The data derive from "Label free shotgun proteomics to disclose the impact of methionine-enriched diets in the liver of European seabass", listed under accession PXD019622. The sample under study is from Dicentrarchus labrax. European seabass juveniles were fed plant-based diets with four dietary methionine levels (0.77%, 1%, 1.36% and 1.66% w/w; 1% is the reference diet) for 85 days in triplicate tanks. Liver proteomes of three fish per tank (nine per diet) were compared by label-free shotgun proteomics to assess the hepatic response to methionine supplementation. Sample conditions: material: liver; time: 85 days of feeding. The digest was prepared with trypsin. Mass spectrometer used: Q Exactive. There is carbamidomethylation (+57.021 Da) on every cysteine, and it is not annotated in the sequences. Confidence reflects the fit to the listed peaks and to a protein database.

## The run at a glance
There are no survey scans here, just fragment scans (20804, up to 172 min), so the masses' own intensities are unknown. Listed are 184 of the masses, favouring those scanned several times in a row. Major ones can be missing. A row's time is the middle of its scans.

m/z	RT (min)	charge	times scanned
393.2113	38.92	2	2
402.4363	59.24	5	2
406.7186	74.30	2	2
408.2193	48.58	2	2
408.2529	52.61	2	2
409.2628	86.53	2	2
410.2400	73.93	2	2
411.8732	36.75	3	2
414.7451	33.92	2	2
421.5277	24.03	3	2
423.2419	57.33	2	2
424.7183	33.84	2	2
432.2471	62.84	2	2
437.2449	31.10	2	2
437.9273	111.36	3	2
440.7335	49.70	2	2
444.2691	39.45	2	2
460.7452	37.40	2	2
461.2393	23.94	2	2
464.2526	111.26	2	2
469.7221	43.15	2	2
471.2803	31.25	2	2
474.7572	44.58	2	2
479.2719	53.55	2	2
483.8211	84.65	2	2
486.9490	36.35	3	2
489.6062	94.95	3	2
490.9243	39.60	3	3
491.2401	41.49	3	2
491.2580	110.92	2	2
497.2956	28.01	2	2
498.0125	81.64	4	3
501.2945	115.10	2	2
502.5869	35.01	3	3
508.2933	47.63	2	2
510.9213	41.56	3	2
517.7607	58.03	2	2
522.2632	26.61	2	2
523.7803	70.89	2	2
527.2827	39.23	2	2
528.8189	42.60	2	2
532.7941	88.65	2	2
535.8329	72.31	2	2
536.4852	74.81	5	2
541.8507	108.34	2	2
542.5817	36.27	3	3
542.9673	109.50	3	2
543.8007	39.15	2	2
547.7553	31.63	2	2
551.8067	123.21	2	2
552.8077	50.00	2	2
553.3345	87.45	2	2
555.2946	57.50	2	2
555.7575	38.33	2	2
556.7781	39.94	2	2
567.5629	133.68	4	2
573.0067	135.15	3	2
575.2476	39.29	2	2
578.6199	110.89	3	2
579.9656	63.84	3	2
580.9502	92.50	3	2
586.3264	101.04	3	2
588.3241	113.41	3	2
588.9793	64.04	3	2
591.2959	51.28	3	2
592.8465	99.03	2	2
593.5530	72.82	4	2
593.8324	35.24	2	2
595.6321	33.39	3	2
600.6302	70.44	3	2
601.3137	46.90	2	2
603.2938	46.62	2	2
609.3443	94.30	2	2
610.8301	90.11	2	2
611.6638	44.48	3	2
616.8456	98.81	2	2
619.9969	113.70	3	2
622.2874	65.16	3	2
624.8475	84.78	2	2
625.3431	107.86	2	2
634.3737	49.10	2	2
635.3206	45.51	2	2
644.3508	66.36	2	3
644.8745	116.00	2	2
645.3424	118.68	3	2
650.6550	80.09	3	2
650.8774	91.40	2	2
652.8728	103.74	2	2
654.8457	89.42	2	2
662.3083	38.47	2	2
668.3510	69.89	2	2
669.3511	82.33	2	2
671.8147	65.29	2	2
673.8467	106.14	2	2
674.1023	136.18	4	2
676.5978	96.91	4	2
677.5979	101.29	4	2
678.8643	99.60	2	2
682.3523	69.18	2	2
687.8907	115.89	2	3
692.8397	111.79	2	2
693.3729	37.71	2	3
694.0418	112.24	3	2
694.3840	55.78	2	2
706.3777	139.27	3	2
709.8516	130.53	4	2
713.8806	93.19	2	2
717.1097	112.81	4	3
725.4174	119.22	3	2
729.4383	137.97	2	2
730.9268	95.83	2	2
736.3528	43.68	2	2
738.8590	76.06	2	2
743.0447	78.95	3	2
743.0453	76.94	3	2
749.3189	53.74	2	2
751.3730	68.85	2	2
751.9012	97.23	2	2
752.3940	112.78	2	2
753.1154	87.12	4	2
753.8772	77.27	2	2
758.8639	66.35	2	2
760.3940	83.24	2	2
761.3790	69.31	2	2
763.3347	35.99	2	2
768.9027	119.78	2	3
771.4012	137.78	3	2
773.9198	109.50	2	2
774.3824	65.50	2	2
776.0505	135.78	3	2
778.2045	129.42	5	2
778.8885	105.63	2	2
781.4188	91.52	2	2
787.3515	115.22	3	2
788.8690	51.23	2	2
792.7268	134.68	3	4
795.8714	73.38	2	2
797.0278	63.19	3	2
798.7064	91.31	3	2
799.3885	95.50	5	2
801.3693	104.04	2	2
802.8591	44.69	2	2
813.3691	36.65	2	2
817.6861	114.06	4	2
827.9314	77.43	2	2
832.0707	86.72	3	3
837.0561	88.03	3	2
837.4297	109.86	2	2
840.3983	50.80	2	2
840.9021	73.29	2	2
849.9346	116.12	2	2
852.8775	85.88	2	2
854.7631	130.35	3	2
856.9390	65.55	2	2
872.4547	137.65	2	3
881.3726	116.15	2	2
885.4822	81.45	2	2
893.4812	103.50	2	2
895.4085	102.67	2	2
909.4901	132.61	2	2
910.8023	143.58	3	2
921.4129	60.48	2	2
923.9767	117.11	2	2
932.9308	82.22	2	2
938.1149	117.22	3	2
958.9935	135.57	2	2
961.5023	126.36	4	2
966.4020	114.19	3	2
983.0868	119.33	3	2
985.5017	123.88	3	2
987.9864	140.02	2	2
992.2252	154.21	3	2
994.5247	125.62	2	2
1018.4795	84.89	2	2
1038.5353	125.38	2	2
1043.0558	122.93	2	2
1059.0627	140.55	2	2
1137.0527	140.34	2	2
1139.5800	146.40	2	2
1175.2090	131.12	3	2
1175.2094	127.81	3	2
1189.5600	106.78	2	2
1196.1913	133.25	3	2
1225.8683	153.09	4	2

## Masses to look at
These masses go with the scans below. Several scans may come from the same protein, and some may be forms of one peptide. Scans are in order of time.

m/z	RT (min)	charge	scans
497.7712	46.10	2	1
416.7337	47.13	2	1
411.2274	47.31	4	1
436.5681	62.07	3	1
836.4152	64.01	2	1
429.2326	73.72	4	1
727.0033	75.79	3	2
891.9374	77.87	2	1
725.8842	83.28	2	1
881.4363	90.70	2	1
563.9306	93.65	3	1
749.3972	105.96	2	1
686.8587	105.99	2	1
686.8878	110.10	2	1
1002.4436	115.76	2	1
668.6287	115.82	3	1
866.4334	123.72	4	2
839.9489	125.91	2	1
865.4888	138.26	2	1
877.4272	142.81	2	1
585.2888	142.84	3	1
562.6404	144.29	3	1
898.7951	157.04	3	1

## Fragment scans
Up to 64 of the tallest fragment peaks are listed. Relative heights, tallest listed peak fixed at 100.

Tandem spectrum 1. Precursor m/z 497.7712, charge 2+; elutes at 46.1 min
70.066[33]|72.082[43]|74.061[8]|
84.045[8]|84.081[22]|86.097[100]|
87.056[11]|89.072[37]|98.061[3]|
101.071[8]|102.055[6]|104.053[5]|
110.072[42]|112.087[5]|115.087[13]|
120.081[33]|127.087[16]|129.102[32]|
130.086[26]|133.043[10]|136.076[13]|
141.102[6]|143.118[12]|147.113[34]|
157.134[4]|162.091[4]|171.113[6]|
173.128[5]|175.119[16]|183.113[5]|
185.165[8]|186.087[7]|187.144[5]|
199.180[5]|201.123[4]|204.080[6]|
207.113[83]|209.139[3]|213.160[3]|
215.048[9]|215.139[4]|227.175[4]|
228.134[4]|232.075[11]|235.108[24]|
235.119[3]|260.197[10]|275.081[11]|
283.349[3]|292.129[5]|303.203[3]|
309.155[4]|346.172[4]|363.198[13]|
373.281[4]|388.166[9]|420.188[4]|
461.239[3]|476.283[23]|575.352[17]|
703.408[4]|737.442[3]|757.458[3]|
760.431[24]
Fragment assignments: 175.119 (y1 +R), 363.198 (y3 +ST), 476.283 (y4 +I), 575.352 (y5 +V), 703.408 (y6 +Q), 760.431 (y7 +G), 235.108 (b2 +SF), 292.129 (b3 +G), 420.188 (b4 +Q), 346.172 (y3-NH3), 207.113 (a2), 173.128 (IS-CO internal), 183.113 (IS-H2O internal), 185.165 (VI-CO internal), 186.087 (GQ internal), 201.123 (IS internal), 213.160 (VI internal), 228.134 (QV internal), 72.082 (imm. V), 74.061 (imm. T), 84.045 (imm. Q-NH3), 86.097 (imm. L/I), 101.071 (imm. Q), 112.087 (imm. R-NH3), 120.081 (imm. F)
Proposed peptide: SFGQVISTR (99%)
From: RNA binding motif, single stranded interacting protein 2a (LOC127371440, A0A8C4ERT1)

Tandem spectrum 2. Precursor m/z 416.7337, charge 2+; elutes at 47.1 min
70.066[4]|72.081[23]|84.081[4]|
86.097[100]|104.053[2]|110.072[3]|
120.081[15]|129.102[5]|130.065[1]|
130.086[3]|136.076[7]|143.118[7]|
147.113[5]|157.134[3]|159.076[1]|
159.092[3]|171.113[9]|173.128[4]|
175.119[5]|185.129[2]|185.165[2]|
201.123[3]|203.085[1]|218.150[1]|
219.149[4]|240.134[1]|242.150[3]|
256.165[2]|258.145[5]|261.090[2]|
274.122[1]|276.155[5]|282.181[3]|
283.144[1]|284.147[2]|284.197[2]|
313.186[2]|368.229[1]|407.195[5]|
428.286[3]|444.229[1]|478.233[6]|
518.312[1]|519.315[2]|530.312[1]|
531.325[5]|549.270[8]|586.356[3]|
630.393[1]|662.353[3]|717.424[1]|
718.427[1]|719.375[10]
Fragment assignments: 147.113 (y1 +K), 276.155 (y2 +E), 407.195 (y3 +M), 478.233 (y4 +A), 549.270 (y5 +A), 662.353 (y6 +L), 719.375 (y7 +G), 171.113 (b2 +LG), 284.197 (b3 +L), 129.102 (y1-H2O), 130.086 (y1-NH3), 258.145 (y2-H2O), 143.118 (a2), 157.134 (LA-CO internal), 185.129 (LA internal), 203.085 (AM internal), 242.150 (GLA internal), 256.165 (LAA internal), 261.090 (ME internal), 274.122 (AAM internal), 313.186 (GLAA internal), 84.081 (imm. K-NH3), 86.097 (imm. L/I), 104.053 (imm. M)
Proposed peptide: LGLAAMEK (99%)
From: Palmitoyl-protein thioesterase 1 (ppt1, A0A8P4GG57)

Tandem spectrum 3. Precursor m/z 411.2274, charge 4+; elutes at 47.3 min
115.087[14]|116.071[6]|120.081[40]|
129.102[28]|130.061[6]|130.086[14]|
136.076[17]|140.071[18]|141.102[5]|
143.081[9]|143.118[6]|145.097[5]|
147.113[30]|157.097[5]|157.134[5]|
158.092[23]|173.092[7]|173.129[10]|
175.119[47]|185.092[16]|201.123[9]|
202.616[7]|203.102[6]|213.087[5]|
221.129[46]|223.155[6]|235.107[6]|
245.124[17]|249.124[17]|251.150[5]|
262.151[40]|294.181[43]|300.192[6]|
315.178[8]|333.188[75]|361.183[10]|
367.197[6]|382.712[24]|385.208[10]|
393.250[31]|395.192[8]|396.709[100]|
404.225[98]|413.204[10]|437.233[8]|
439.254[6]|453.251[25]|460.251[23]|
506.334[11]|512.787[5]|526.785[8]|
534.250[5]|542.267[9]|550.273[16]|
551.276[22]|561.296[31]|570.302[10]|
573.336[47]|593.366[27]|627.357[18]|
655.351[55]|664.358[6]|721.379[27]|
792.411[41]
Fragment assignments: 175.119 (y1 +R), 262.151 (y2 +S), 333.188 (y3 +A), 404.225 (y4 +A), 202.616 (y4^2), 542.267 (b5), 655.351 (b6 +I), 792.411 (b7 +H), 396.709 (b7^2), 453.251 (b8^2 +I), 526.785 (b9^2 +F), 570.302 (b10^2 +S), 158.092 (y1-NH3), 245.124 (y2-NH3), 315.178 (y3-H2O), 561.296 (b10-H2O^2), 627.357 (a6), 115.087 (AA-CO internal), 143.081 (AA internal), 223.155 (IH-CO internal), 235.107 (FS internal), 251.150 (IH internal), 120.081 (imm. F)
Proposed peptide: AREQGIHIFSVAASR (99%)
From: Collagen alpha-2(VI) chain (LOC127365708, A0A8C4HKA0)

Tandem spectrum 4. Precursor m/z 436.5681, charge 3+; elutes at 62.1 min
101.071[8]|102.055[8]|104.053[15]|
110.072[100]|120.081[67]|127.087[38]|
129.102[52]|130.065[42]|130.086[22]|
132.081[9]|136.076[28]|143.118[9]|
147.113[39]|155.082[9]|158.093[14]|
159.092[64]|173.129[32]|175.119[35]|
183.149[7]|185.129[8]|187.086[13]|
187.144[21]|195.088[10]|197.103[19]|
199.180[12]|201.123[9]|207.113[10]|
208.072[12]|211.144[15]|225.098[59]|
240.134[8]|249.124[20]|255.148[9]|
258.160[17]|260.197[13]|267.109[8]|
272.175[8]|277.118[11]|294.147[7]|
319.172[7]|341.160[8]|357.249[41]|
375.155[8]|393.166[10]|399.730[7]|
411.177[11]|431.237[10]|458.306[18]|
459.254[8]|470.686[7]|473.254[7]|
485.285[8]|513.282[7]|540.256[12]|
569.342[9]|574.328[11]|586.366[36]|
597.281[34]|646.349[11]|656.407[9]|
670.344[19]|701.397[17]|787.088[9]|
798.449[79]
Fragment assignments: 147.113 (y1 +K), 260.197 (y2 +L), 357.249 (y3 +P), 701.397 (y6 +GWT), 798.449 (y7 +P), 399.730 (y7^2), 129.102 (y1-H2O), 130.086 (y1-NH3), 459.254 (y8-H2O^2), 258.160 (a2), 341.160 (PGW internal), 393.166 (WSH-H2O internal), 411.177 (WSH internal), 110.072 (imm. H), 159.092 (imm. W)
Proposed peptide: VWSHPGWTPLK (99%)
From: Pre-mRNA processing factor 4 (PRP4)-like domain-containing protein (prpf4, A0A8P4JYP7)

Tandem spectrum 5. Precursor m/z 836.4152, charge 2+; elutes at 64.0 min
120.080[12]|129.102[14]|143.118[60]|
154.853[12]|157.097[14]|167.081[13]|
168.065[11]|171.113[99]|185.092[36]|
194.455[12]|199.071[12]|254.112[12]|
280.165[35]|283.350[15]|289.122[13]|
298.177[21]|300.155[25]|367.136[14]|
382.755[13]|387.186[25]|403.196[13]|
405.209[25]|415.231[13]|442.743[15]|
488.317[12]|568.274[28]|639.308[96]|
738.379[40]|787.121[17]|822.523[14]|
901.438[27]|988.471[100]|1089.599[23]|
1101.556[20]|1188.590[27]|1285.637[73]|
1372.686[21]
Fragment assignments: 405.209 (y4), 568.274 (y5 +Y), 639.308 (y6 +A), 738.379 (y7 +V), 901.438 (y8 +Y), 988.471 (y9 +S), 1101.556 (y10 +I), 1188.590 (y11 +S), 1285.637 (y12 +P), 1372.686 (y13 +S), 171.113 (b2 +VA), 300.155 (b3 +E), 387.186 (b4 +S), 129.102 (y1-H2O), 143.118 (a2), 157.097 (SP-CO internal), 167.081 (SP-H2O internal), 185.092 (SP internal), 280.165 (PSI-H2O internal), 298.177 (PSI internal)
Proposed peptide: VAESPSISYVAYSGNK (99%)
From: Aldehyde dehydrogenase 16 family, member A1 (aldh16a1, A0A8C4HNL2)

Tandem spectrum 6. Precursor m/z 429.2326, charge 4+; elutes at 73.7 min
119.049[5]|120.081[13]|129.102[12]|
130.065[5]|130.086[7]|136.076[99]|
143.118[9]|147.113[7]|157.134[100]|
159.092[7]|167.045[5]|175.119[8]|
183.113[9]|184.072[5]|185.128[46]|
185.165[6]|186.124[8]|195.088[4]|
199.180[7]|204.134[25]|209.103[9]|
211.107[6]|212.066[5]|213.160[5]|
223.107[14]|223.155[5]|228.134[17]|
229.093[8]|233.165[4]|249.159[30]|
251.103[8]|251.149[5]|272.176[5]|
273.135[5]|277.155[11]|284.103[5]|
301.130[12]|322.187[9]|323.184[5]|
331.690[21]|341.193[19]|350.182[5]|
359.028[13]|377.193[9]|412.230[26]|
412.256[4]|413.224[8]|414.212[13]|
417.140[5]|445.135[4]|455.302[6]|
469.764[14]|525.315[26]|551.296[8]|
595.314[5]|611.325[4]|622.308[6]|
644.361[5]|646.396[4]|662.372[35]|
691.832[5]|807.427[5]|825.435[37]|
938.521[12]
Fragment assignments: 147.113 (y1 +K), 204.134 (y2 +G), 341.193 (y3 +H), 412.230 (y4 +A), 525.315 (y5 +L), 662.372 (y6 +H), 331.690 (y6^2), 825.435 (y7 +Y), 413.224 (y7^2), 938.521 (y8 +L), 469.764 (y8^2), 551.296 (y9^2 +Y), 185.128 (b2 +AL), 412.256 (b4 +LN), 129.102 (y1-H2O), 130.086 (y1-NH3), 186.124 (y2-H2O), 323.184 (y3-H2O), 157.134 (a2), 195.088 (HG internal), 209.103 (AH internal), 223.107 (SY-CO internal), 223.155 (HL-CO internal), 228.134 (LN internal), 229.093 (NN internal), 249.159 (YL-CO internal), 251.103 (SY internal), 251.149 (HL internal), 273.135 (YH-CO internal), 277.155 (YL internal), 301.130 (YH internal), 322.187 (HLA internal), 414.212 (LYH internal), 136.076 (imm. Y)
Proposed peptide: ALLNNSYLYHLAHGK (99%)
From: Dihydrolipoyl dehydrogenase (dldh, A0A8P4GCD7)

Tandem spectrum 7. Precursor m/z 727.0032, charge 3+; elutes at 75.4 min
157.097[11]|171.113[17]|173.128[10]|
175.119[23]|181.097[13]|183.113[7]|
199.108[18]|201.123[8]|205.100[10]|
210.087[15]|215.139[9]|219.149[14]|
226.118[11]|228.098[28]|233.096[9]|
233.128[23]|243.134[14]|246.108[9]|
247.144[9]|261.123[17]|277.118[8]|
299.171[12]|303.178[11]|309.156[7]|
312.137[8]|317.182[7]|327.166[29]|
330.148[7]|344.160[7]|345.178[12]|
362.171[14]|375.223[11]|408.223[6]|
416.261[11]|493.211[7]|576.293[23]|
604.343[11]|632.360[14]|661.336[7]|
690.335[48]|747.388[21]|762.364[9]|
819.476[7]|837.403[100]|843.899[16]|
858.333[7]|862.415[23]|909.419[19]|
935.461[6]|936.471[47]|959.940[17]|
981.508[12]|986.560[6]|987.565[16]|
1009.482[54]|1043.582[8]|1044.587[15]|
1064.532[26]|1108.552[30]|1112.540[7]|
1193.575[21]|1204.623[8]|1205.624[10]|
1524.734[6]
Fragment assignments: none
Proposed peptide: no reliable match

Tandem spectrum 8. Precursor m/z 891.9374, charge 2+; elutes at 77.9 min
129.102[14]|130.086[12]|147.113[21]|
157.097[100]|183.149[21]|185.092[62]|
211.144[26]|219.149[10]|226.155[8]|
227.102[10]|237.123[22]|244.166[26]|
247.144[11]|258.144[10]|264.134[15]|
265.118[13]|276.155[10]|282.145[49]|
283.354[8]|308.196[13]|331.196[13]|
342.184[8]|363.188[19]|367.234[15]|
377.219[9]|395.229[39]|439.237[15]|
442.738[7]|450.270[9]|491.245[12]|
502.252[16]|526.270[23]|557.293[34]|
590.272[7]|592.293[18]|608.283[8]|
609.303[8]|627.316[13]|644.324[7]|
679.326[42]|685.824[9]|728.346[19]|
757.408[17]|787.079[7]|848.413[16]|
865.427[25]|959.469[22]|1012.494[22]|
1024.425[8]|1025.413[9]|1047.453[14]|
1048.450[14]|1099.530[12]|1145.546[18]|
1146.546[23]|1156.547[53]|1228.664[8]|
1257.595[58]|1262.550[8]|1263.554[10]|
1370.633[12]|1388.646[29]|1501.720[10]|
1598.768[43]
Fragment assignments: 147.113 (y1 +K), 276.155 (y2 +E), 363.188 (y3 +S), 491.245 (y4 +Q), 592.293 (y5 +T), 679.326 (y6 +S), 865.427 (y8 +SV), 1012.494 (y9 +F), 1099.530 (y10 +S), 1156.547 (y11 +G), 1257.595 (y12 +T), 1388.646 (y13 +M), 1501.720 (y14 +L), 1598.768 (y15 +P), 848.413 (y16^2 +P), 185.092 (b2 +SP), 282.145 (b3 +P), 395.229 (b4 +L), 526.270 (b5 +M), 627.316 (b6 +T), 129.102 (y1-H2O), 130.086 (y1-NH3), 258.144 (y2-H2O), 1370.633 (y13-H2O), 264.134 (b3-H2O), 377.219 (b4-H2O), 609.303 (b6-H2O), 157.097 (a2), 367.234 (a4), 183.149 (PL-CO internal), 211.144 (PL internal), 308.196 (PPL internal), 342.184 (PLM internal), 439.237 (PPLM internal)
Proposed peptide: SPPLMTGSFSVSTQSEK (90%)
From: Ependymin (A0A8P4KG58)

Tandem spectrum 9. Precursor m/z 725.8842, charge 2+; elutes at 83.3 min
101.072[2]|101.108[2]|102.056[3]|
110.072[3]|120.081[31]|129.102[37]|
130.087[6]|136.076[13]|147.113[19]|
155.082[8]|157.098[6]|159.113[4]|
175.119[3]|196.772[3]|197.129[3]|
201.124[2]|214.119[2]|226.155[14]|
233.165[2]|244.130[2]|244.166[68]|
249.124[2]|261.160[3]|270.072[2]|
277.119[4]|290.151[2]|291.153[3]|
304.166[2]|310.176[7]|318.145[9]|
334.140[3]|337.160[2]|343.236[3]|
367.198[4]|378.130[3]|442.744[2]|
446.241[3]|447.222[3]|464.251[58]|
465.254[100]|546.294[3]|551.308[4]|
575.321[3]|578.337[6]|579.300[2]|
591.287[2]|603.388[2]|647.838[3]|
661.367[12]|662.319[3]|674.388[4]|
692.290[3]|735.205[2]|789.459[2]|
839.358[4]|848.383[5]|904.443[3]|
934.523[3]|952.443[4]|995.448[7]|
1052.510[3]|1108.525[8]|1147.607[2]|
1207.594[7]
Fragment assignments: 147.113 (y1 +K), 244.166 (y2 +P), 343.236 (y3 +V), 603.388 (y5 +FI), 789.459 (y7 +GE), 1147.607 (y10 +DDK), 647.838 (y11^2 +F), 157.098 (b2 +GV), 304.166 (b3 +F), 662.319 (b6 +DDK), 848.383 (b8 +GE), 995.448 (b9 +F), 1108.525 (b10 +I), 1207.594 (b11 +V), 130.087 (y1-NH3), 226.155 (y2-H2O), 129.102 (a2), 334.140 (GEF internal), 378.130 (FDD internal), 447.222 (GEFI internal), 101.108 (imm. K), 102.056 (imm. E), 120.081 (imm. F)
Proposed peptide: GVFDDKGEFIVPK (99%)
From: Phytanoyl-CoA dioxygenase domain-containing protein 1 (A0A8C4IE18)

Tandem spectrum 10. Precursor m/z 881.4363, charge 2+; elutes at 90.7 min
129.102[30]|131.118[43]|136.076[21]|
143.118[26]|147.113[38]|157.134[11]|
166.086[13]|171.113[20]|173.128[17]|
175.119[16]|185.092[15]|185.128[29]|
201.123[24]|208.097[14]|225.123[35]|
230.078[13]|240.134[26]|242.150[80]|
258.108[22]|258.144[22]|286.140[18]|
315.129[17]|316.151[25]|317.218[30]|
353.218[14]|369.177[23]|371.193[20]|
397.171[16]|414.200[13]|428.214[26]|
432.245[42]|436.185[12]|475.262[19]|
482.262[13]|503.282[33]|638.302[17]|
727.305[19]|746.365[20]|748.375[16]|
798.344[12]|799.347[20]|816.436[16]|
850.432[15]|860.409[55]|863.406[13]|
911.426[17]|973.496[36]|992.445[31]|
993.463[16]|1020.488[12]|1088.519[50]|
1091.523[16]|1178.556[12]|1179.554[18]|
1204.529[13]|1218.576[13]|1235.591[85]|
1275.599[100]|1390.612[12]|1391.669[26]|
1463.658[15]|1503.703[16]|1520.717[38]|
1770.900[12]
Fragment assignments: none
Proposed peptide: unassigned

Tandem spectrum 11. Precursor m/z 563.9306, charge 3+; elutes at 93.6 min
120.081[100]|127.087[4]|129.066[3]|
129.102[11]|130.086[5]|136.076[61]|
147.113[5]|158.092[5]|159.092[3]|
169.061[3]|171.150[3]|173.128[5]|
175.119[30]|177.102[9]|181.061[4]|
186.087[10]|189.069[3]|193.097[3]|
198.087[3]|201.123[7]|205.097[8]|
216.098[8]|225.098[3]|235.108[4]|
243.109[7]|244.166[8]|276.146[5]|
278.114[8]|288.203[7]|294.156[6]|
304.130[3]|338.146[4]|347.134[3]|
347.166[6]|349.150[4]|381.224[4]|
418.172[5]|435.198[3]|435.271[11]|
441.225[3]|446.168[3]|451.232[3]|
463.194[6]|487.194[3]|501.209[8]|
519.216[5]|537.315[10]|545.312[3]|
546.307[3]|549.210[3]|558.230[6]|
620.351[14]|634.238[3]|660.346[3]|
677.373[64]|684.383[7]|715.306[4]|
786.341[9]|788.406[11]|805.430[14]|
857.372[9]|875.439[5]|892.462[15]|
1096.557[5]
Fragment assignments: 175.119 (y1 +R), 288.203 (y2 +L), 435.271 (y3 +F), 620.351 (y5 +GQ), 677.373 (y6 +G), 805.430 (y7 +Q), 892.462 (y8 +S), 1096.557 (y10 +GF), 278.114 (b3 +GGY), 463.194 (b5 +NA), 158.092 (y1-NH3), 546.307 (y4-NH3), 660.346 (y6-NH3), 788.406 (y7-NH3), 875.439 (y8-NH3), 446.168 (b5-NH3), 435.198 (a5), 177.102 (GF-CO internal), 186.087 (NA internal), 189.069 (MG internal), 198.087 (SQ-H2O internal), 205.097 (GF internal), 216.098 (SQ internal), 235.108 (FS internal), 243.109 (QGG internal), 349.150 (YNA internal), 120.081 (imm. F), 136.076 (imm. Y)
Proposed peptide: GGYNAMGFSQGGQFLR (99%)
From: Palmitoyl-protein thioesterase 1 (ppt1, A0A8P4GG57)
Likely also present: DISHFDAAFFGVHPK, 3+, precursor 563.28. Ions: 147.113 (y1), 244.166 (y2), 381.224 (y3), 537.315 (y5), 684.383 (y6), 715.306 (b6), 786.341 (b7)

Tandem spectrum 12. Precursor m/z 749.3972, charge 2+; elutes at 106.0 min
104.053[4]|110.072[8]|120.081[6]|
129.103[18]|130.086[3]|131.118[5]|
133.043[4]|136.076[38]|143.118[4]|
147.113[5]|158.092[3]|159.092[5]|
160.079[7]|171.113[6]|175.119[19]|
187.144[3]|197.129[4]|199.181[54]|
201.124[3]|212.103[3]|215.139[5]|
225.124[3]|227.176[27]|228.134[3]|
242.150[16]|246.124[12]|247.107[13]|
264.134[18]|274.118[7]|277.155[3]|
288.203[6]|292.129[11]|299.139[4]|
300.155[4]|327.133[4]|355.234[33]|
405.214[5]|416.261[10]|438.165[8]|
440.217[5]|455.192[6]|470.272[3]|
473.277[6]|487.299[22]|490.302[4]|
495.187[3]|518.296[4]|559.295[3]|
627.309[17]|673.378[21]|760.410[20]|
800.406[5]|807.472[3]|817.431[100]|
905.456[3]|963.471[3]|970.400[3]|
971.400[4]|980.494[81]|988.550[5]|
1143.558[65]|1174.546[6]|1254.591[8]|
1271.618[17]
Fragment assignments: 175.119 (y1 +R), 288.203 (y2 +L), 416.261 (y3 +Q), 487.299 (y4 +A), 673.378 (y5 +W), 760.410 (y6 +S), 817.431 (y7 +G), 980.494 (y8 +Y), 1143.558 (y9 +Y), 1271.618 (y10 +Q), 227.176 (b2 +LL), 355.234 (b3 +Q), 518.296 (b4 +Y), 158.092 (y1-NH3), 470.272 (y4-NH3), 800.406 (y7-NH3), 963.471 (y8-NH3), 1254.591 (y10-NH3), 627.309 (y10-H2O^2), 199.181 (a2), 490.302 (a4), 242.150 (LQ internal), 246.124 (SW-CO internal), 264.134 (QY-CO internal), 274.118 (SW internal), 292.129 (QY internal), 299.139 (YY-CO internal), 327.133 (YY internal), 405.214 (LQY internal), 455.192 (QYY internal), 136.076 (imm. Y), 159.092 (imm. W)
Proposed peptide: LLQYYGSWAQLR (99%)
From: Aldehyde dehydrogenase 16 family, member A1 (aldh16a1, A0A8C4HNL2)

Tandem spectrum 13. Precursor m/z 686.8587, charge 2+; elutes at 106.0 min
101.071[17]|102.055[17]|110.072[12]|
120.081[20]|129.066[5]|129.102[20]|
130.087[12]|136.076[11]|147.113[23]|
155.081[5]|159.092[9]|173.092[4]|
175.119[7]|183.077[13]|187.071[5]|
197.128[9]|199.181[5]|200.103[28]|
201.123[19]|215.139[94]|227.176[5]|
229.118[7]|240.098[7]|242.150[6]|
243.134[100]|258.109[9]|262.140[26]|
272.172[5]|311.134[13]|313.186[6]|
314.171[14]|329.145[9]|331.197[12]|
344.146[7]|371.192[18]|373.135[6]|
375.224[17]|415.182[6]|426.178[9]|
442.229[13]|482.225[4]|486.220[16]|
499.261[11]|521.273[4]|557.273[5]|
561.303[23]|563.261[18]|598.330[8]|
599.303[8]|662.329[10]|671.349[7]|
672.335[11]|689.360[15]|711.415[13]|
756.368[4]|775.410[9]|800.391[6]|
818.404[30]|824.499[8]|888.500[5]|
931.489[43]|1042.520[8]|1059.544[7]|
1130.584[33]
Fragment assignments: 147.113 (y1 +K), 262.140 (y2 +D), 375.224 (y3 +L), 561.303 (y4 +W), 689.360 (y5 +Q), 818.404 (y6 +E), 931.489 (y7 +L), 1059.544 (y8 +Q), 1130.584 (y9 +A), 243.134 (b2 +LE), 314.171 (b3 +A), 442.229 (b4 +Q), 129.102 (y1-H2O), 130.087 (y1-NH3), 671.349 (y5-H2O), 672.335 (y5-NH3), 800.391 (y6-H2O), 1042.520 (y8-NH3), 521.273 (y8-H2O^2), 215.139 (a2), 200.103 (AQ internal), 201.123 (LD-CO internal), 229.118 (LD internal), 240.098 (EQ-H2O internal), 242.150 (QL internal), 258.109 (EQ internal), 311.134 (EAQ-H2O internal), 313.186 (AQL internal), 329.145 (EAQ internal), 371.192 (QLE internal), 557.273 (LEQW internal), 101.071 (imm. Q), 102.055 (imm. E), 159.092 (imm. W)
Proposed peptide: LEAQLEQWLDK (99%)
From: Methionine--tRNA ligase, cytoplasmic (mars1, A0A8C4E8Q1)

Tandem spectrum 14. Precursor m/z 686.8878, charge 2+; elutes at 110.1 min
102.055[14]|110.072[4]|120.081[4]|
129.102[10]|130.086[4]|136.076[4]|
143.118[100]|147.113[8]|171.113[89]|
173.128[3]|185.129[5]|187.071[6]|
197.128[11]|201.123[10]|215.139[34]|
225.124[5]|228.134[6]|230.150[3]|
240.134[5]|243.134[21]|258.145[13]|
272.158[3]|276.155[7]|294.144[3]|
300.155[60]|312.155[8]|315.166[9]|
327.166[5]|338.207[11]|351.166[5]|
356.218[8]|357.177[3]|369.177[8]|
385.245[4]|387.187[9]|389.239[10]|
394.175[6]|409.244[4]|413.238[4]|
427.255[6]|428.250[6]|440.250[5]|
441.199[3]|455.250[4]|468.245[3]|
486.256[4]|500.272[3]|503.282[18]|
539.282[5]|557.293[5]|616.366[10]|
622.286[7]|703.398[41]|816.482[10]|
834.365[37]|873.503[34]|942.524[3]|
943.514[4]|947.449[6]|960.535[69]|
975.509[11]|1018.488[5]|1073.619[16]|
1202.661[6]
Fragment assignments: 147.113 (y1 +K), 276.155 (y2 +E), 389.239 (y3 +L), 503.282 (y4 +N), 616.366 (y5 +L), 703.398 (y6 +S), 816.482 (y7 +I), 873.503 (y8 +G), 960.535 (y9 +S), 1073.619 (y10 +I), 1202.661 (y11 +E), 171.113 (b2 +GI), 300.155 (b3 +E), 413.238 (b4 +I), 500.272 (b5 +S), 557.293 (b6 +G), 129.102 (y1-H2O), 130.086 (y1-NH3), 258.145 (y2-H2O), 486.256 (y4-NH3), 428.250 (y8-H2O^2), 942.524 (y9-H2O), 943.514 (y9-NH3), 539.282 (b6-H2O), 143.118 (a2), 272.158 (a3), 385.245 (a4), 173.128 (IS-CO internal), 201.123 (IS internal), 215.139 (IE-CO internal), 225.124 (IE-H2O internal), 228.134 (LN internal), 243.134 (IE internal), 315.166 (SLN internal), 338.207 (IEI-H2O internal), 356.218 (IEI internal), 357.177 (NLE internal), 387.187 (EISG internal), 102.055 (imm. E)
Proposed peptide: GIEISGISLNLEK (99%)
From: Dihydrolipoyl dehydrogenase (dldh, A0A8P4GCD7)

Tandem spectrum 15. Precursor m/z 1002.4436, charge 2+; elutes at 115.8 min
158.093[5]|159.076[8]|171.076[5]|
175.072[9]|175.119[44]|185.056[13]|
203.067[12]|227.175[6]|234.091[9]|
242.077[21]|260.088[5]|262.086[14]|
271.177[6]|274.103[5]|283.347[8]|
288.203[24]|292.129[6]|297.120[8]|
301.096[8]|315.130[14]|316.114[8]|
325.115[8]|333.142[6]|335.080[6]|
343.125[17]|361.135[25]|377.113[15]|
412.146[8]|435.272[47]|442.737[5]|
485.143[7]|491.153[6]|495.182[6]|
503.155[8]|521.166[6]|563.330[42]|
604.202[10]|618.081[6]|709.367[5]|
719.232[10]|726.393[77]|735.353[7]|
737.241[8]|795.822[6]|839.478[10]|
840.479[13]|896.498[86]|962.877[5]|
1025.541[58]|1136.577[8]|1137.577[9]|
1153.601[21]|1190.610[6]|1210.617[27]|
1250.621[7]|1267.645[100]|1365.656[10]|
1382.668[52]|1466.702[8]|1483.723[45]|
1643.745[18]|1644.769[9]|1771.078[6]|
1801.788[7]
Fragment assignments: 175.119 (y1 +R), 288.203 (y2 +L), 435.272 (y3 +F), 563.330 (y4 +Q), 726.393 (y5 +Y), 839.478 (y6 +L), 896.498 (y7 +G), 1025.541 (y8 +E), 1153.601 (y9 +Q), 1210.617 (y10 +G), 1267.645 (y11 +G), 1382.668 (y12 +D), 1483.723 (y13 +T), 1643.745 (y14 +C), 203.067 (b2 +DS), 260.088 (b3 +G), 361.135 (b4 +T), 521.166 (b5 +C), 737.241 (b7 +TD), 158.093 (y1-NH3), 271.177 (y2-NH3), 709.367 (y5-NH3), 1136.577 (y9-NH3), 1250.621 (y11-NH3), 1365.656 (y12-NH3), 1466.702 (y13-NH3), 185.056 (b2-H2O), 242.077 (b3-H2O), 343.125 (b4-H2O), 503.155 (b5-H2O), 604.202 (b6-H2O), 719.232 (b7-H2O), 175.072 (a2), 333.142 (a4), 159.076 (GT internal), 234.091 (TC-CO internal), 262.086 (TC internal), 274.103 (TDG internal), 292.129 (YQ internal), 297.120 (GQE-H2O internal), 315.130 (GQE internal), 377.113 (CTD internal), 1137.577 (y9-NH3+i)
Proposed peptide: DSGTCTDGGQEGLYQFLR (99%)
From: Aldehyde dehydrogenase 16 family, member A1 (aldh16a1, A0A8C4HNL2)

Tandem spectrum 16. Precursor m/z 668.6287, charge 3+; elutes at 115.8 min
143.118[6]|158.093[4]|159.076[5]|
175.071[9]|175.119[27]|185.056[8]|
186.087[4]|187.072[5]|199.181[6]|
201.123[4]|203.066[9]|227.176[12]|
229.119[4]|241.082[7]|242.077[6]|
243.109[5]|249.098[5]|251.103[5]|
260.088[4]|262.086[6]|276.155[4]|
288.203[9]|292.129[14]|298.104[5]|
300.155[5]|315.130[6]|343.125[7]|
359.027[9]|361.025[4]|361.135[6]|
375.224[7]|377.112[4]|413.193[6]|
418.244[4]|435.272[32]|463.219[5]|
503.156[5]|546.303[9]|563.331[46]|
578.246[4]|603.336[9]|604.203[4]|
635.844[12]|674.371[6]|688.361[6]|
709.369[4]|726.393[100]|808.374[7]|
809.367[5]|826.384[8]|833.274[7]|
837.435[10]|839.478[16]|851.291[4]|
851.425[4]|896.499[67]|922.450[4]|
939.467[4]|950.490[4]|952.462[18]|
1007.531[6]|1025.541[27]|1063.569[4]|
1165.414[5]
The same neutral mass as scan 15, in a different charge state and at about the same time. Shared peaks include that scan's y1, y2, y3, y4, y5, y6, y7 and y8.
Fragment assignments: 175.119 (y1 +R), 288.203 (y2 +L), 435.272 (y3 +F), 563.331 (y4 +Q), 726.393 (y5 +Y), 839.478 (y6 +L), 896.499 (y7 +G), 1025.541 (y8 +E), 203.066 (b2 +DS), 260.088 (b3 +G), 361.135 (b4 +T), 851.291 (b9), 1165.414 (b12 +QEG), 158.093 (y1-NH3), 418.244 (y3-NH3), 546.303 (y4-NH3), 709.369 (y5-NH3), 1007.531 (y8-H2O), 185.056 (b2-H2O), 242.077 (b3-H2O), 343.125 (b4-H2O), 503.156 (b5-H2O), 604.203 (b6-H2O), 833.274 (b9-H2O), 175.071 (a2), 159.076 (GT internal), 186.087 (GQ internal), 187.072 (EG internal), 243.109 (GGQ internal), 262.086 (TC internal), 292.129 (YQ internal), 300.155 (EGL internal), 315.130 (GQE internal), 377.112 (CTD internal), 463.219 (EGLY internal)
Proposed peptide: DSGTCTDGGQEGLYQFLR (99%)
From: Aldehyde dehydrogenase 16 family, member A1 (aldh16a1, A0A8C4HNL2)

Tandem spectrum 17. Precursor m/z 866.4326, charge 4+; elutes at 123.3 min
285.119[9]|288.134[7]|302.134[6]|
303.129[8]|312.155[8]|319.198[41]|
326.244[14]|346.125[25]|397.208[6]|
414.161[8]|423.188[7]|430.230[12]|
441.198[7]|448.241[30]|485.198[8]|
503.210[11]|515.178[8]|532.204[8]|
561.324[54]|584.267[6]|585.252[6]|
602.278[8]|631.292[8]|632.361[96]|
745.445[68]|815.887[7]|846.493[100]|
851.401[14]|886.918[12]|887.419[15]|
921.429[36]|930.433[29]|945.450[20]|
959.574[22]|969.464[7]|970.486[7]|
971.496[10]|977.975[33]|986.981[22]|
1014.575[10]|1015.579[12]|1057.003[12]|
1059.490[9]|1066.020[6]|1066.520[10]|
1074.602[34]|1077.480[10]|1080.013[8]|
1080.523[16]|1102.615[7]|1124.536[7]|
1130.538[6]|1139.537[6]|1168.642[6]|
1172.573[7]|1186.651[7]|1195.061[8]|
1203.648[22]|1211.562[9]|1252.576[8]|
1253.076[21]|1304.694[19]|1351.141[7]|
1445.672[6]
Fragment assignments: 319.198 (y3 +TAK), 448.241 (y4 +E), 561.324 (y5 +L), 632.361 (y6 +A), 745.445 (y7 +L), 846.493 (y8 +T), 959.574 (y9 +L), 1074.602 (y10 +D), 1203.648 (y11 +E), 1304.694 (y12 +T), 303.129 (b3 +SNT), 503.210 (b5 +EA), 602.278 (b6 +V), 1124.536 (b11), 1211.562 (b12 +S), 1445.672 (b14 +PH), 815.887 (b16^2 +GQ), 851.401 (b17^2 +A), 886.918 (b18^2 +A), 930.433 (b19^2 +S), 986.981 (b20^2 +I), 1080.013 (b21^2 +W), 1130.538 (b22^2 +T), 1195.061 (b23^2 +E), 1252.576 (b24^2 +D), 430.230 (y4-H2O), 285.119 (b3-H2O), 414.161 (b4-H2O), 485.198 (b5-H2O), 584.267 (b6-H2O), 585.252 (b6-NH3), 969.464 (b10-H2O), 921.429 (b19-H2O^2), 977.975 (b20-H2O^2), 1351.141 (b26-NH3^2), 288.134 (WT internal), 302.134 (TEA internal), 346.125 (TED internal), 532.204 (WTED internal), 887.419 (b18^2+i), 1080.523 (b21^2+i), 1253.076 (b24^2+i)
Proposed peptide: SNTEAVTLGNHSPHGQAASIWTEDLTLALETAK (99%)
From: Aldehyde dehydrogenase 16 family, member A1 (aldh16a1, A0A8C4HNL2)

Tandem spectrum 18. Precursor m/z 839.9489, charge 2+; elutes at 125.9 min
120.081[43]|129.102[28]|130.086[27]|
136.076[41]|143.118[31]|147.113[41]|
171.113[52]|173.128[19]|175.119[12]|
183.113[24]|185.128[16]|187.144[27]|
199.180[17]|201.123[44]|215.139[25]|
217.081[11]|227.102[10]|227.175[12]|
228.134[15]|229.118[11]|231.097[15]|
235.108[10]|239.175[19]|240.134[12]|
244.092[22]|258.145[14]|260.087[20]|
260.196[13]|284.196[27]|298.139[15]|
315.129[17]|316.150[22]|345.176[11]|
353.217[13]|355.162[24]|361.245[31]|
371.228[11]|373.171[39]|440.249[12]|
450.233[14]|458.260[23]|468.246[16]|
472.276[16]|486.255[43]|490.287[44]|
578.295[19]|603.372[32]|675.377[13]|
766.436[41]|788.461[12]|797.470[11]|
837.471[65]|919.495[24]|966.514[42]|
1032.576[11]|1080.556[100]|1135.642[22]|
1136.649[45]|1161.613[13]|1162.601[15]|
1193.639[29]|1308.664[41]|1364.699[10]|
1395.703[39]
Fragment assignments: 147.113 (y1 +K), 260.196 (y2 +L), 361.245 (y3 +T), 490.287 (y4 +E), 603.372 (y5 +I), 766.436 (y6 +Y), 837.471 (y7 +A), 966.514 (y8 +E), 1080.556 (y9 +N), 1193.639 (y10 +I), 1308.664 (y11 +D), 1395.703 (y12 +S), 171.113 (b2 +LG), 284.196 (b3 +L), 371.228 (b4 +S), 486.255 (b5 +D), 129.102 (y1-H2O), 130.086 (y1-NH3), 472.276 (y4-H2O), 353.217 (b4-H2O), 468.246 (b5-H2O), 143.118 (a2), 458.260 (a5), 173.128 (LS-CO internal), 183.113 (LS-H2O internal), 187.144 (TL-CO internal), 201.123 (LS internal), 215.139 (TL internal), 228.134 (IN internal), 229.118 (DI internal), 231.097 (ET internal), 235.108 (AY internal), 240.134 (GLS-H2O internal), 244.092 (NE internal), 258.145 (GLS internal), 298.139 (LSD-H2O internal), 315.129 (NEA internal), 316.150 (LSD internal), 373.171 (GLSD internal), 136.076 (imm. Y)
Proposed peptide: LGLSDINEAYIETLK (99%)
From: Cysteine protease (A0A8P4KLA3)

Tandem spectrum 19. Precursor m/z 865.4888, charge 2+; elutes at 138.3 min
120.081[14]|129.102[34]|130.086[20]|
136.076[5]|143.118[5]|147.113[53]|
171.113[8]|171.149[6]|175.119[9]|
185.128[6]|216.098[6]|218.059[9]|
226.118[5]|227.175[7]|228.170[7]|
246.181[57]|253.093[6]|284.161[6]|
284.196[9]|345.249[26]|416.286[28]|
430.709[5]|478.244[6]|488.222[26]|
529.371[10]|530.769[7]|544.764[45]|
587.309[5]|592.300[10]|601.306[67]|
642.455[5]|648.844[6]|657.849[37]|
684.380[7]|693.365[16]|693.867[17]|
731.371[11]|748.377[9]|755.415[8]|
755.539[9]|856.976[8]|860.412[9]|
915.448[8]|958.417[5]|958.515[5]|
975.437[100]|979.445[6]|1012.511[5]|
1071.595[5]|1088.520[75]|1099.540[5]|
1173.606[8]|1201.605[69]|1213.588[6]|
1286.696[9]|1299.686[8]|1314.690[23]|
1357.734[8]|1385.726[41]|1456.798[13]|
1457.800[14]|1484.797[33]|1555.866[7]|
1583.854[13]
Fragment assignments: 147.113 (y1 +K), 246.181 (y2 +V), 345.249 (y3 +V), 416.286 (y4 +A), 529.371 (y5 +L), 642.455 (y6 +L), 755.539 (y7 +L), 731.371 (b7), 860.412 (b8 +E), 430.709 (b8^2), 975.437 (b9 +D), 488.222 (b9^2), 1088.520 (b10 +L), 544.764 (b10^2), 1201.605 (b11 +L), 601.306 (b11^2), 1314.690 (b12 +L), 657.849 (b12^2), 1385.726 (b13 +A), 693.365 (b13^2), 1484.797 (b14 +V), 1583.854 (b15 +V), 129.102 (y1-H2O), 130.086 (y1-NH3), 228.170 (y2-H2O), 1555.866 (y15-H2O), 958.417 (b9-NH3), 592.300 (b11-H2O^2), 648.844 (b12-H2O^2), 1173.606 (a11), 1286.696 (a12), 1357.734 (a13), 1456.798 (a14), 856.976 (precursor-NH3^2), 143.118 (AV-CO internal), 171.113 (AV internal), 185.128 (LA internal), 227.175 (LL internal), 284.196 (LAV internal), 693.867 (b13^2+i), 1457.800 (a14+i)
Proposed peptide: RETSGSLEDLLLAVVK (99%)
From: Annexin (anxa5b, A0A8C4I3G3)

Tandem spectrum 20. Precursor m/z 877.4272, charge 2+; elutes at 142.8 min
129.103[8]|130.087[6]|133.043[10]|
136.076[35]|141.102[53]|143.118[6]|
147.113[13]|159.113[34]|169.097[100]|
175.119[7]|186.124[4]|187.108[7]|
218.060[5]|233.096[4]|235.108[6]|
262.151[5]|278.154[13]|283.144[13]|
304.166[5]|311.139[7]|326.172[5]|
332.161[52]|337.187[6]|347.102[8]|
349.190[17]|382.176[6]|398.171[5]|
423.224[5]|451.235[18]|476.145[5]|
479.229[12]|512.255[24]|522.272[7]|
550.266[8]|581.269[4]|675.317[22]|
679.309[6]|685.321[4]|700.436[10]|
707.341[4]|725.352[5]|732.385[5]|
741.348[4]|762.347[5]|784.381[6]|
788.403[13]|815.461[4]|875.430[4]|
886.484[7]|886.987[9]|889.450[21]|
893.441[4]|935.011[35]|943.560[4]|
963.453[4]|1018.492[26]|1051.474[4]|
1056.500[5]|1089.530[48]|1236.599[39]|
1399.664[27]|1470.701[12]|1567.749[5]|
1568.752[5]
Fragment assignments: 147.113 (y1 +K), 278.154 (y2 +M), 349.190 (y3 +A), 512.255 (y4 +Y), 675.317 (y5 +Y), 788.403 (y6 +L), 889.450 (y7 +T), 1018.492 (y8 +E), 1089.530 (y9 +A), 1236.599 (y10 +F), 1399.664 (y11 +Y), 1470.701 (y12 +A), 1567.749 (y13 +P), 784.381 (y13^2), 187.108 (b2 +SV), 129.103 (y1-H2O), 130.087 (y1-NH3), 332.161 (y3-NH3), 169.097 (b2-H2O), 337.187 (b4-H2O), 159.113 (a2), 235.108 (AY internal), 283.144 (YF-CO internal), 311.139 (YF internal), 382.176 (AYF internal), 398.171 (YYA internal), 479.229 (PAYF internal), 550.266 (PAYFA internal), 679.309 (PAYFAE internal), 136.076 (imm. Y), 1568.752 (y13+i)
Proposed peptide: SVPAYFAETLYYAMK (99%)
From: Annexin (anxa5b, A0A8C4I3G3)

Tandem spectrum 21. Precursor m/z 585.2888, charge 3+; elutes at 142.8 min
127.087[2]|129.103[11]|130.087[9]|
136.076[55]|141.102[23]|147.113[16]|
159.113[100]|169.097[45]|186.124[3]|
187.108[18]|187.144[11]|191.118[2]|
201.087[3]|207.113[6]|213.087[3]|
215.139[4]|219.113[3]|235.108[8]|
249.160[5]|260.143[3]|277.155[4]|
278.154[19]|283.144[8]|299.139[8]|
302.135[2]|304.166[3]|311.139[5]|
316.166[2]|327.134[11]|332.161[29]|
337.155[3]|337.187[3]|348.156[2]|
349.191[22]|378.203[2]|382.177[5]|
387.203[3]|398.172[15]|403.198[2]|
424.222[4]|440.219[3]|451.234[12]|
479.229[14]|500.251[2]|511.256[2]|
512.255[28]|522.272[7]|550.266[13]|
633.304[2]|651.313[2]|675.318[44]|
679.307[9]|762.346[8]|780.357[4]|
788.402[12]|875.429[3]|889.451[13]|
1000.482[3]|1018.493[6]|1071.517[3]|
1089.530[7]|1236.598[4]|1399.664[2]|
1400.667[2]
Same neutral mass as scan 20, at another charge and at about the same time. Recurring here: scan 20's y4, y5, y6, y7, y8, y9, y10 and y11.
Fragment assignments: 147.113 (y1 +K), 278.154 (y2 +M), 349.191 (y3 +A), 512.255 (y4 +Y), 675.318 (y5 +Y), 788.402 (y6 +L), 889.451 (y7 +T), 1018.493 (y8 +E), 1089.530 (y9 +A), 1236.598 (y10 +F), 1399.664 (y11 +Y), 187.108 (b2 +SV), 129.103 (y1-H2O), 130.087 (y1-NH3), 260.143 (y2-H2O), 332.161 (y3-NH3), 1000.482 (y8-H2O), 1071.517 (y9-H2O), 169.097 (b2-H2O), 337.187 (b4-H2O), 500.251 (b5-H2O), 159.113 (a2), 187.144 (TL-CO internal), 191.118 (FA-CO internal), 201.087 (AE internal), 207.113 (AY-CO internal), 215.139 (TL internal), 219.113 (FA internal), 235.108 (AY internal), 249.160 (LY-CO internal), 277.155 (LY internal), 283.144 (YF-CO internal), 299.139 (YY-CO internal), 302.135 (AET internal), 311.139 (YF internal), 327.134 (YY internal), 348.156 (FAE internal), 378.203 (TLY internal), 382.177 (AYF internal), 398.172 (YYA internal), 440.219 (LYY internal), 479.229 (PAYF internal), 511.256 (LYYA internal), 550.266 (PAYFA internal), 679.307 (PAYFAE internal), 136.076 (imm. Y), 1400.667 (y11+i)
Proposed peptide: SVPAYFAETLYYAMK (99%)
From: Annexin (anxa5b, A0A8C4I3G3)

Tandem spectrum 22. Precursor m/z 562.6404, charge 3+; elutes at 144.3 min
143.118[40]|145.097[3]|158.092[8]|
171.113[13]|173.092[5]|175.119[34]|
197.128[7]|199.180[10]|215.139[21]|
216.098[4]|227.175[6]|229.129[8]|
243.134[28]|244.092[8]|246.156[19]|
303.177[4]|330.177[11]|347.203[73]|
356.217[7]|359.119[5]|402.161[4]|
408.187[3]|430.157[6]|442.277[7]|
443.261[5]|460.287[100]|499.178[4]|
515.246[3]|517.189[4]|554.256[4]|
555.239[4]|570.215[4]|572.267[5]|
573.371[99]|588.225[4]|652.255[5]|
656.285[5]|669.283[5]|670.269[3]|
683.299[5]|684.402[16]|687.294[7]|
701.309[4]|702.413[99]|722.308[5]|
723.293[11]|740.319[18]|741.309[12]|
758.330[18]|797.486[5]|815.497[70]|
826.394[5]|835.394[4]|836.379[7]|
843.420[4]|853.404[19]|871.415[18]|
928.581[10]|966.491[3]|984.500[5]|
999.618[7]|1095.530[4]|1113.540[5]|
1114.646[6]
Fragment assignments: 175.119 (y1 +R), 246.156 (y2 +A), 347.203 (y3 +T), 460.287 (y4 +L), 573.371 (y5 +L), 702.413 (y6 +E), 815.497 (y7 +L), 928.581 (y8 +I), 999.618 (y9 +A), 1114.646 (y10 +D), 171.113 (b2 +GL), 572.267 (b6), 687.294 (b7 +D), 758.330 (b8 +A), 871.415 (b9 +I), 984.500 (b10 +L), 1113.540 (b11 +E), 158.092 (y1-NH3), 229.129 (y2-NH3), 330.177 (y3-NH3), 442.277 (y4-H2O), 443.261 (y4-NH3), 684.402 (y6-H2O), 797.486 (y7-H2O), 554.256 (b6-H2O), 555.239 (b6-NH3), 669.283 (b7-H2O), 670.269 (b7-NH3), 740.319 (b8-H2O), 741.309 (b8-NH3), 853.404 (b9-H2O), 966.491 (b10-H2O), 1095.530 (b11-H2O), 143.118 (a2), 843.420 (a9), 145.097 (TA-CO internal), 173.092 (TA internal), 197.128 (LT-H2O internal), 199.180 (IL-CO internal), 215.139 (LT internal), 216.098 (TN internal), 227.175 (IL internal), 243.134 (LE internal), 244.092 (NE internal), 356.217 (ILE internal), 359.119 (NED internal), 402.161 (GTNE internal), 430.157 (NEDA internal)
Proposed peptide: GLGTNEDAILELLTAR (99%)
From: Annexin (anxa5b, A0A8C4I3G3)

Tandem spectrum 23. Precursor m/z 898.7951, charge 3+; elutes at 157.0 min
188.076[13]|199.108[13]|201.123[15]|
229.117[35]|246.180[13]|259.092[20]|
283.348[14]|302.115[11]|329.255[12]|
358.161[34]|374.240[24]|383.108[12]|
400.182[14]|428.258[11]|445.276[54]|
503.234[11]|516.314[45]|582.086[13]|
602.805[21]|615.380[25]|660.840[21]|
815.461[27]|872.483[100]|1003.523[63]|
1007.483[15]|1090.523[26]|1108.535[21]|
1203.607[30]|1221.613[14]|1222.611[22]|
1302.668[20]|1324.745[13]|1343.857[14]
Fragment assignments: none
Proposed peptide: no reliable match

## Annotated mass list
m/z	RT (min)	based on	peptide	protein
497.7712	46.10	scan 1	SFGQVISTR	RNA binding motif, single stranded interacting protein 2a (A0A8C4ERT1)
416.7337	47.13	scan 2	LGLAAMEK	ppt1
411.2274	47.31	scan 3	AREQGIHIFSVAASR	Collagen alpha-2(VI) chain (A0A8C4HKA0)
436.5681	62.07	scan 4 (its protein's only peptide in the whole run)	VWSHPGWTPLK	prpf4 (rests on one peptide)
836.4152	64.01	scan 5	VAESPSISYVAYSGNK	aldh16a1
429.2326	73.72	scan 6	ALLNNSYLYHLAHGK	dldh
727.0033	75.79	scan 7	unknown	-
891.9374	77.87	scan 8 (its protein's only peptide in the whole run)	SPPLMTGSFSVSTQSEK	Ependymin (A0A8P4KG58) (rests on one peptide)
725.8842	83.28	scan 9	GVFDDKGEFIVPK	Phytanoyl-CoA dioxygenase domain-containing protein 1 (A0A8C4IE18)
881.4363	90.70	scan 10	unknown	-
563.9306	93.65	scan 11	GGYNAMGFSQGGQFLR	ppt1
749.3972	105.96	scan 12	LLQYYGSWAQLR	aldh16a1
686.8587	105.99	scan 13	LEAQLEQWLDK	mars1
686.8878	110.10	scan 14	GIEISGISLNLEK	dldh
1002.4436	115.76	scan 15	DSGTCTDGGQEGLYQFLR	aldh16a1
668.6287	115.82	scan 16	DSGTCTDGGQEGLYQFLR	aldh16a1
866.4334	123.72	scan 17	SNTEAVTLGNHSPHGQAASIWTEDLTLALETAK	aldh16a1
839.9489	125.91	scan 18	LGLSDINEAYIETLK	Cysteine protease (A0A8P4KLA3)
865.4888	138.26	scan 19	RETSGSLEDLLLAVVK	anxa5b
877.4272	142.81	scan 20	SVPAYFAETLYYAMK	anxa5b
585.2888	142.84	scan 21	SVPAYFAETLYYAMK	anxa5b
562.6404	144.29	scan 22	GLGTNEDAILELLTAR	anxa5b
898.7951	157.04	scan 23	unknown	-

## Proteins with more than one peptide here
- Scans 2 and 11: 2 peptides of Palmitoyl-protein thioesterase 1 (ppt1, A0A8P4GG57). These scans cover residues 118-133 and 280-287 of its 317 residues.
- Scans 5, 12, 15, 16 and 17: 4 peptides of Aldehyde dehydrogenase 16 family, member A1 (aldh16a1, A0A8C4HNL2). These scans cover residues 137-148, 231-246, 398-430 and 456-473 of its 794 residues.
- Scans 6 and 14: 2 peptides of Dihydrolipoyl dehydrogenase (dldh, A0A8P4GCD7). These scans cover residues 89-103 and 109-121 of its 508 residues.
- Scans 19, 20, 21 and 22: 3 peptides of Annexin (anxa5b, A0A8C4I3G3). These scans cover residues 28-43, 223-238 and 242-256 of its 317 residues.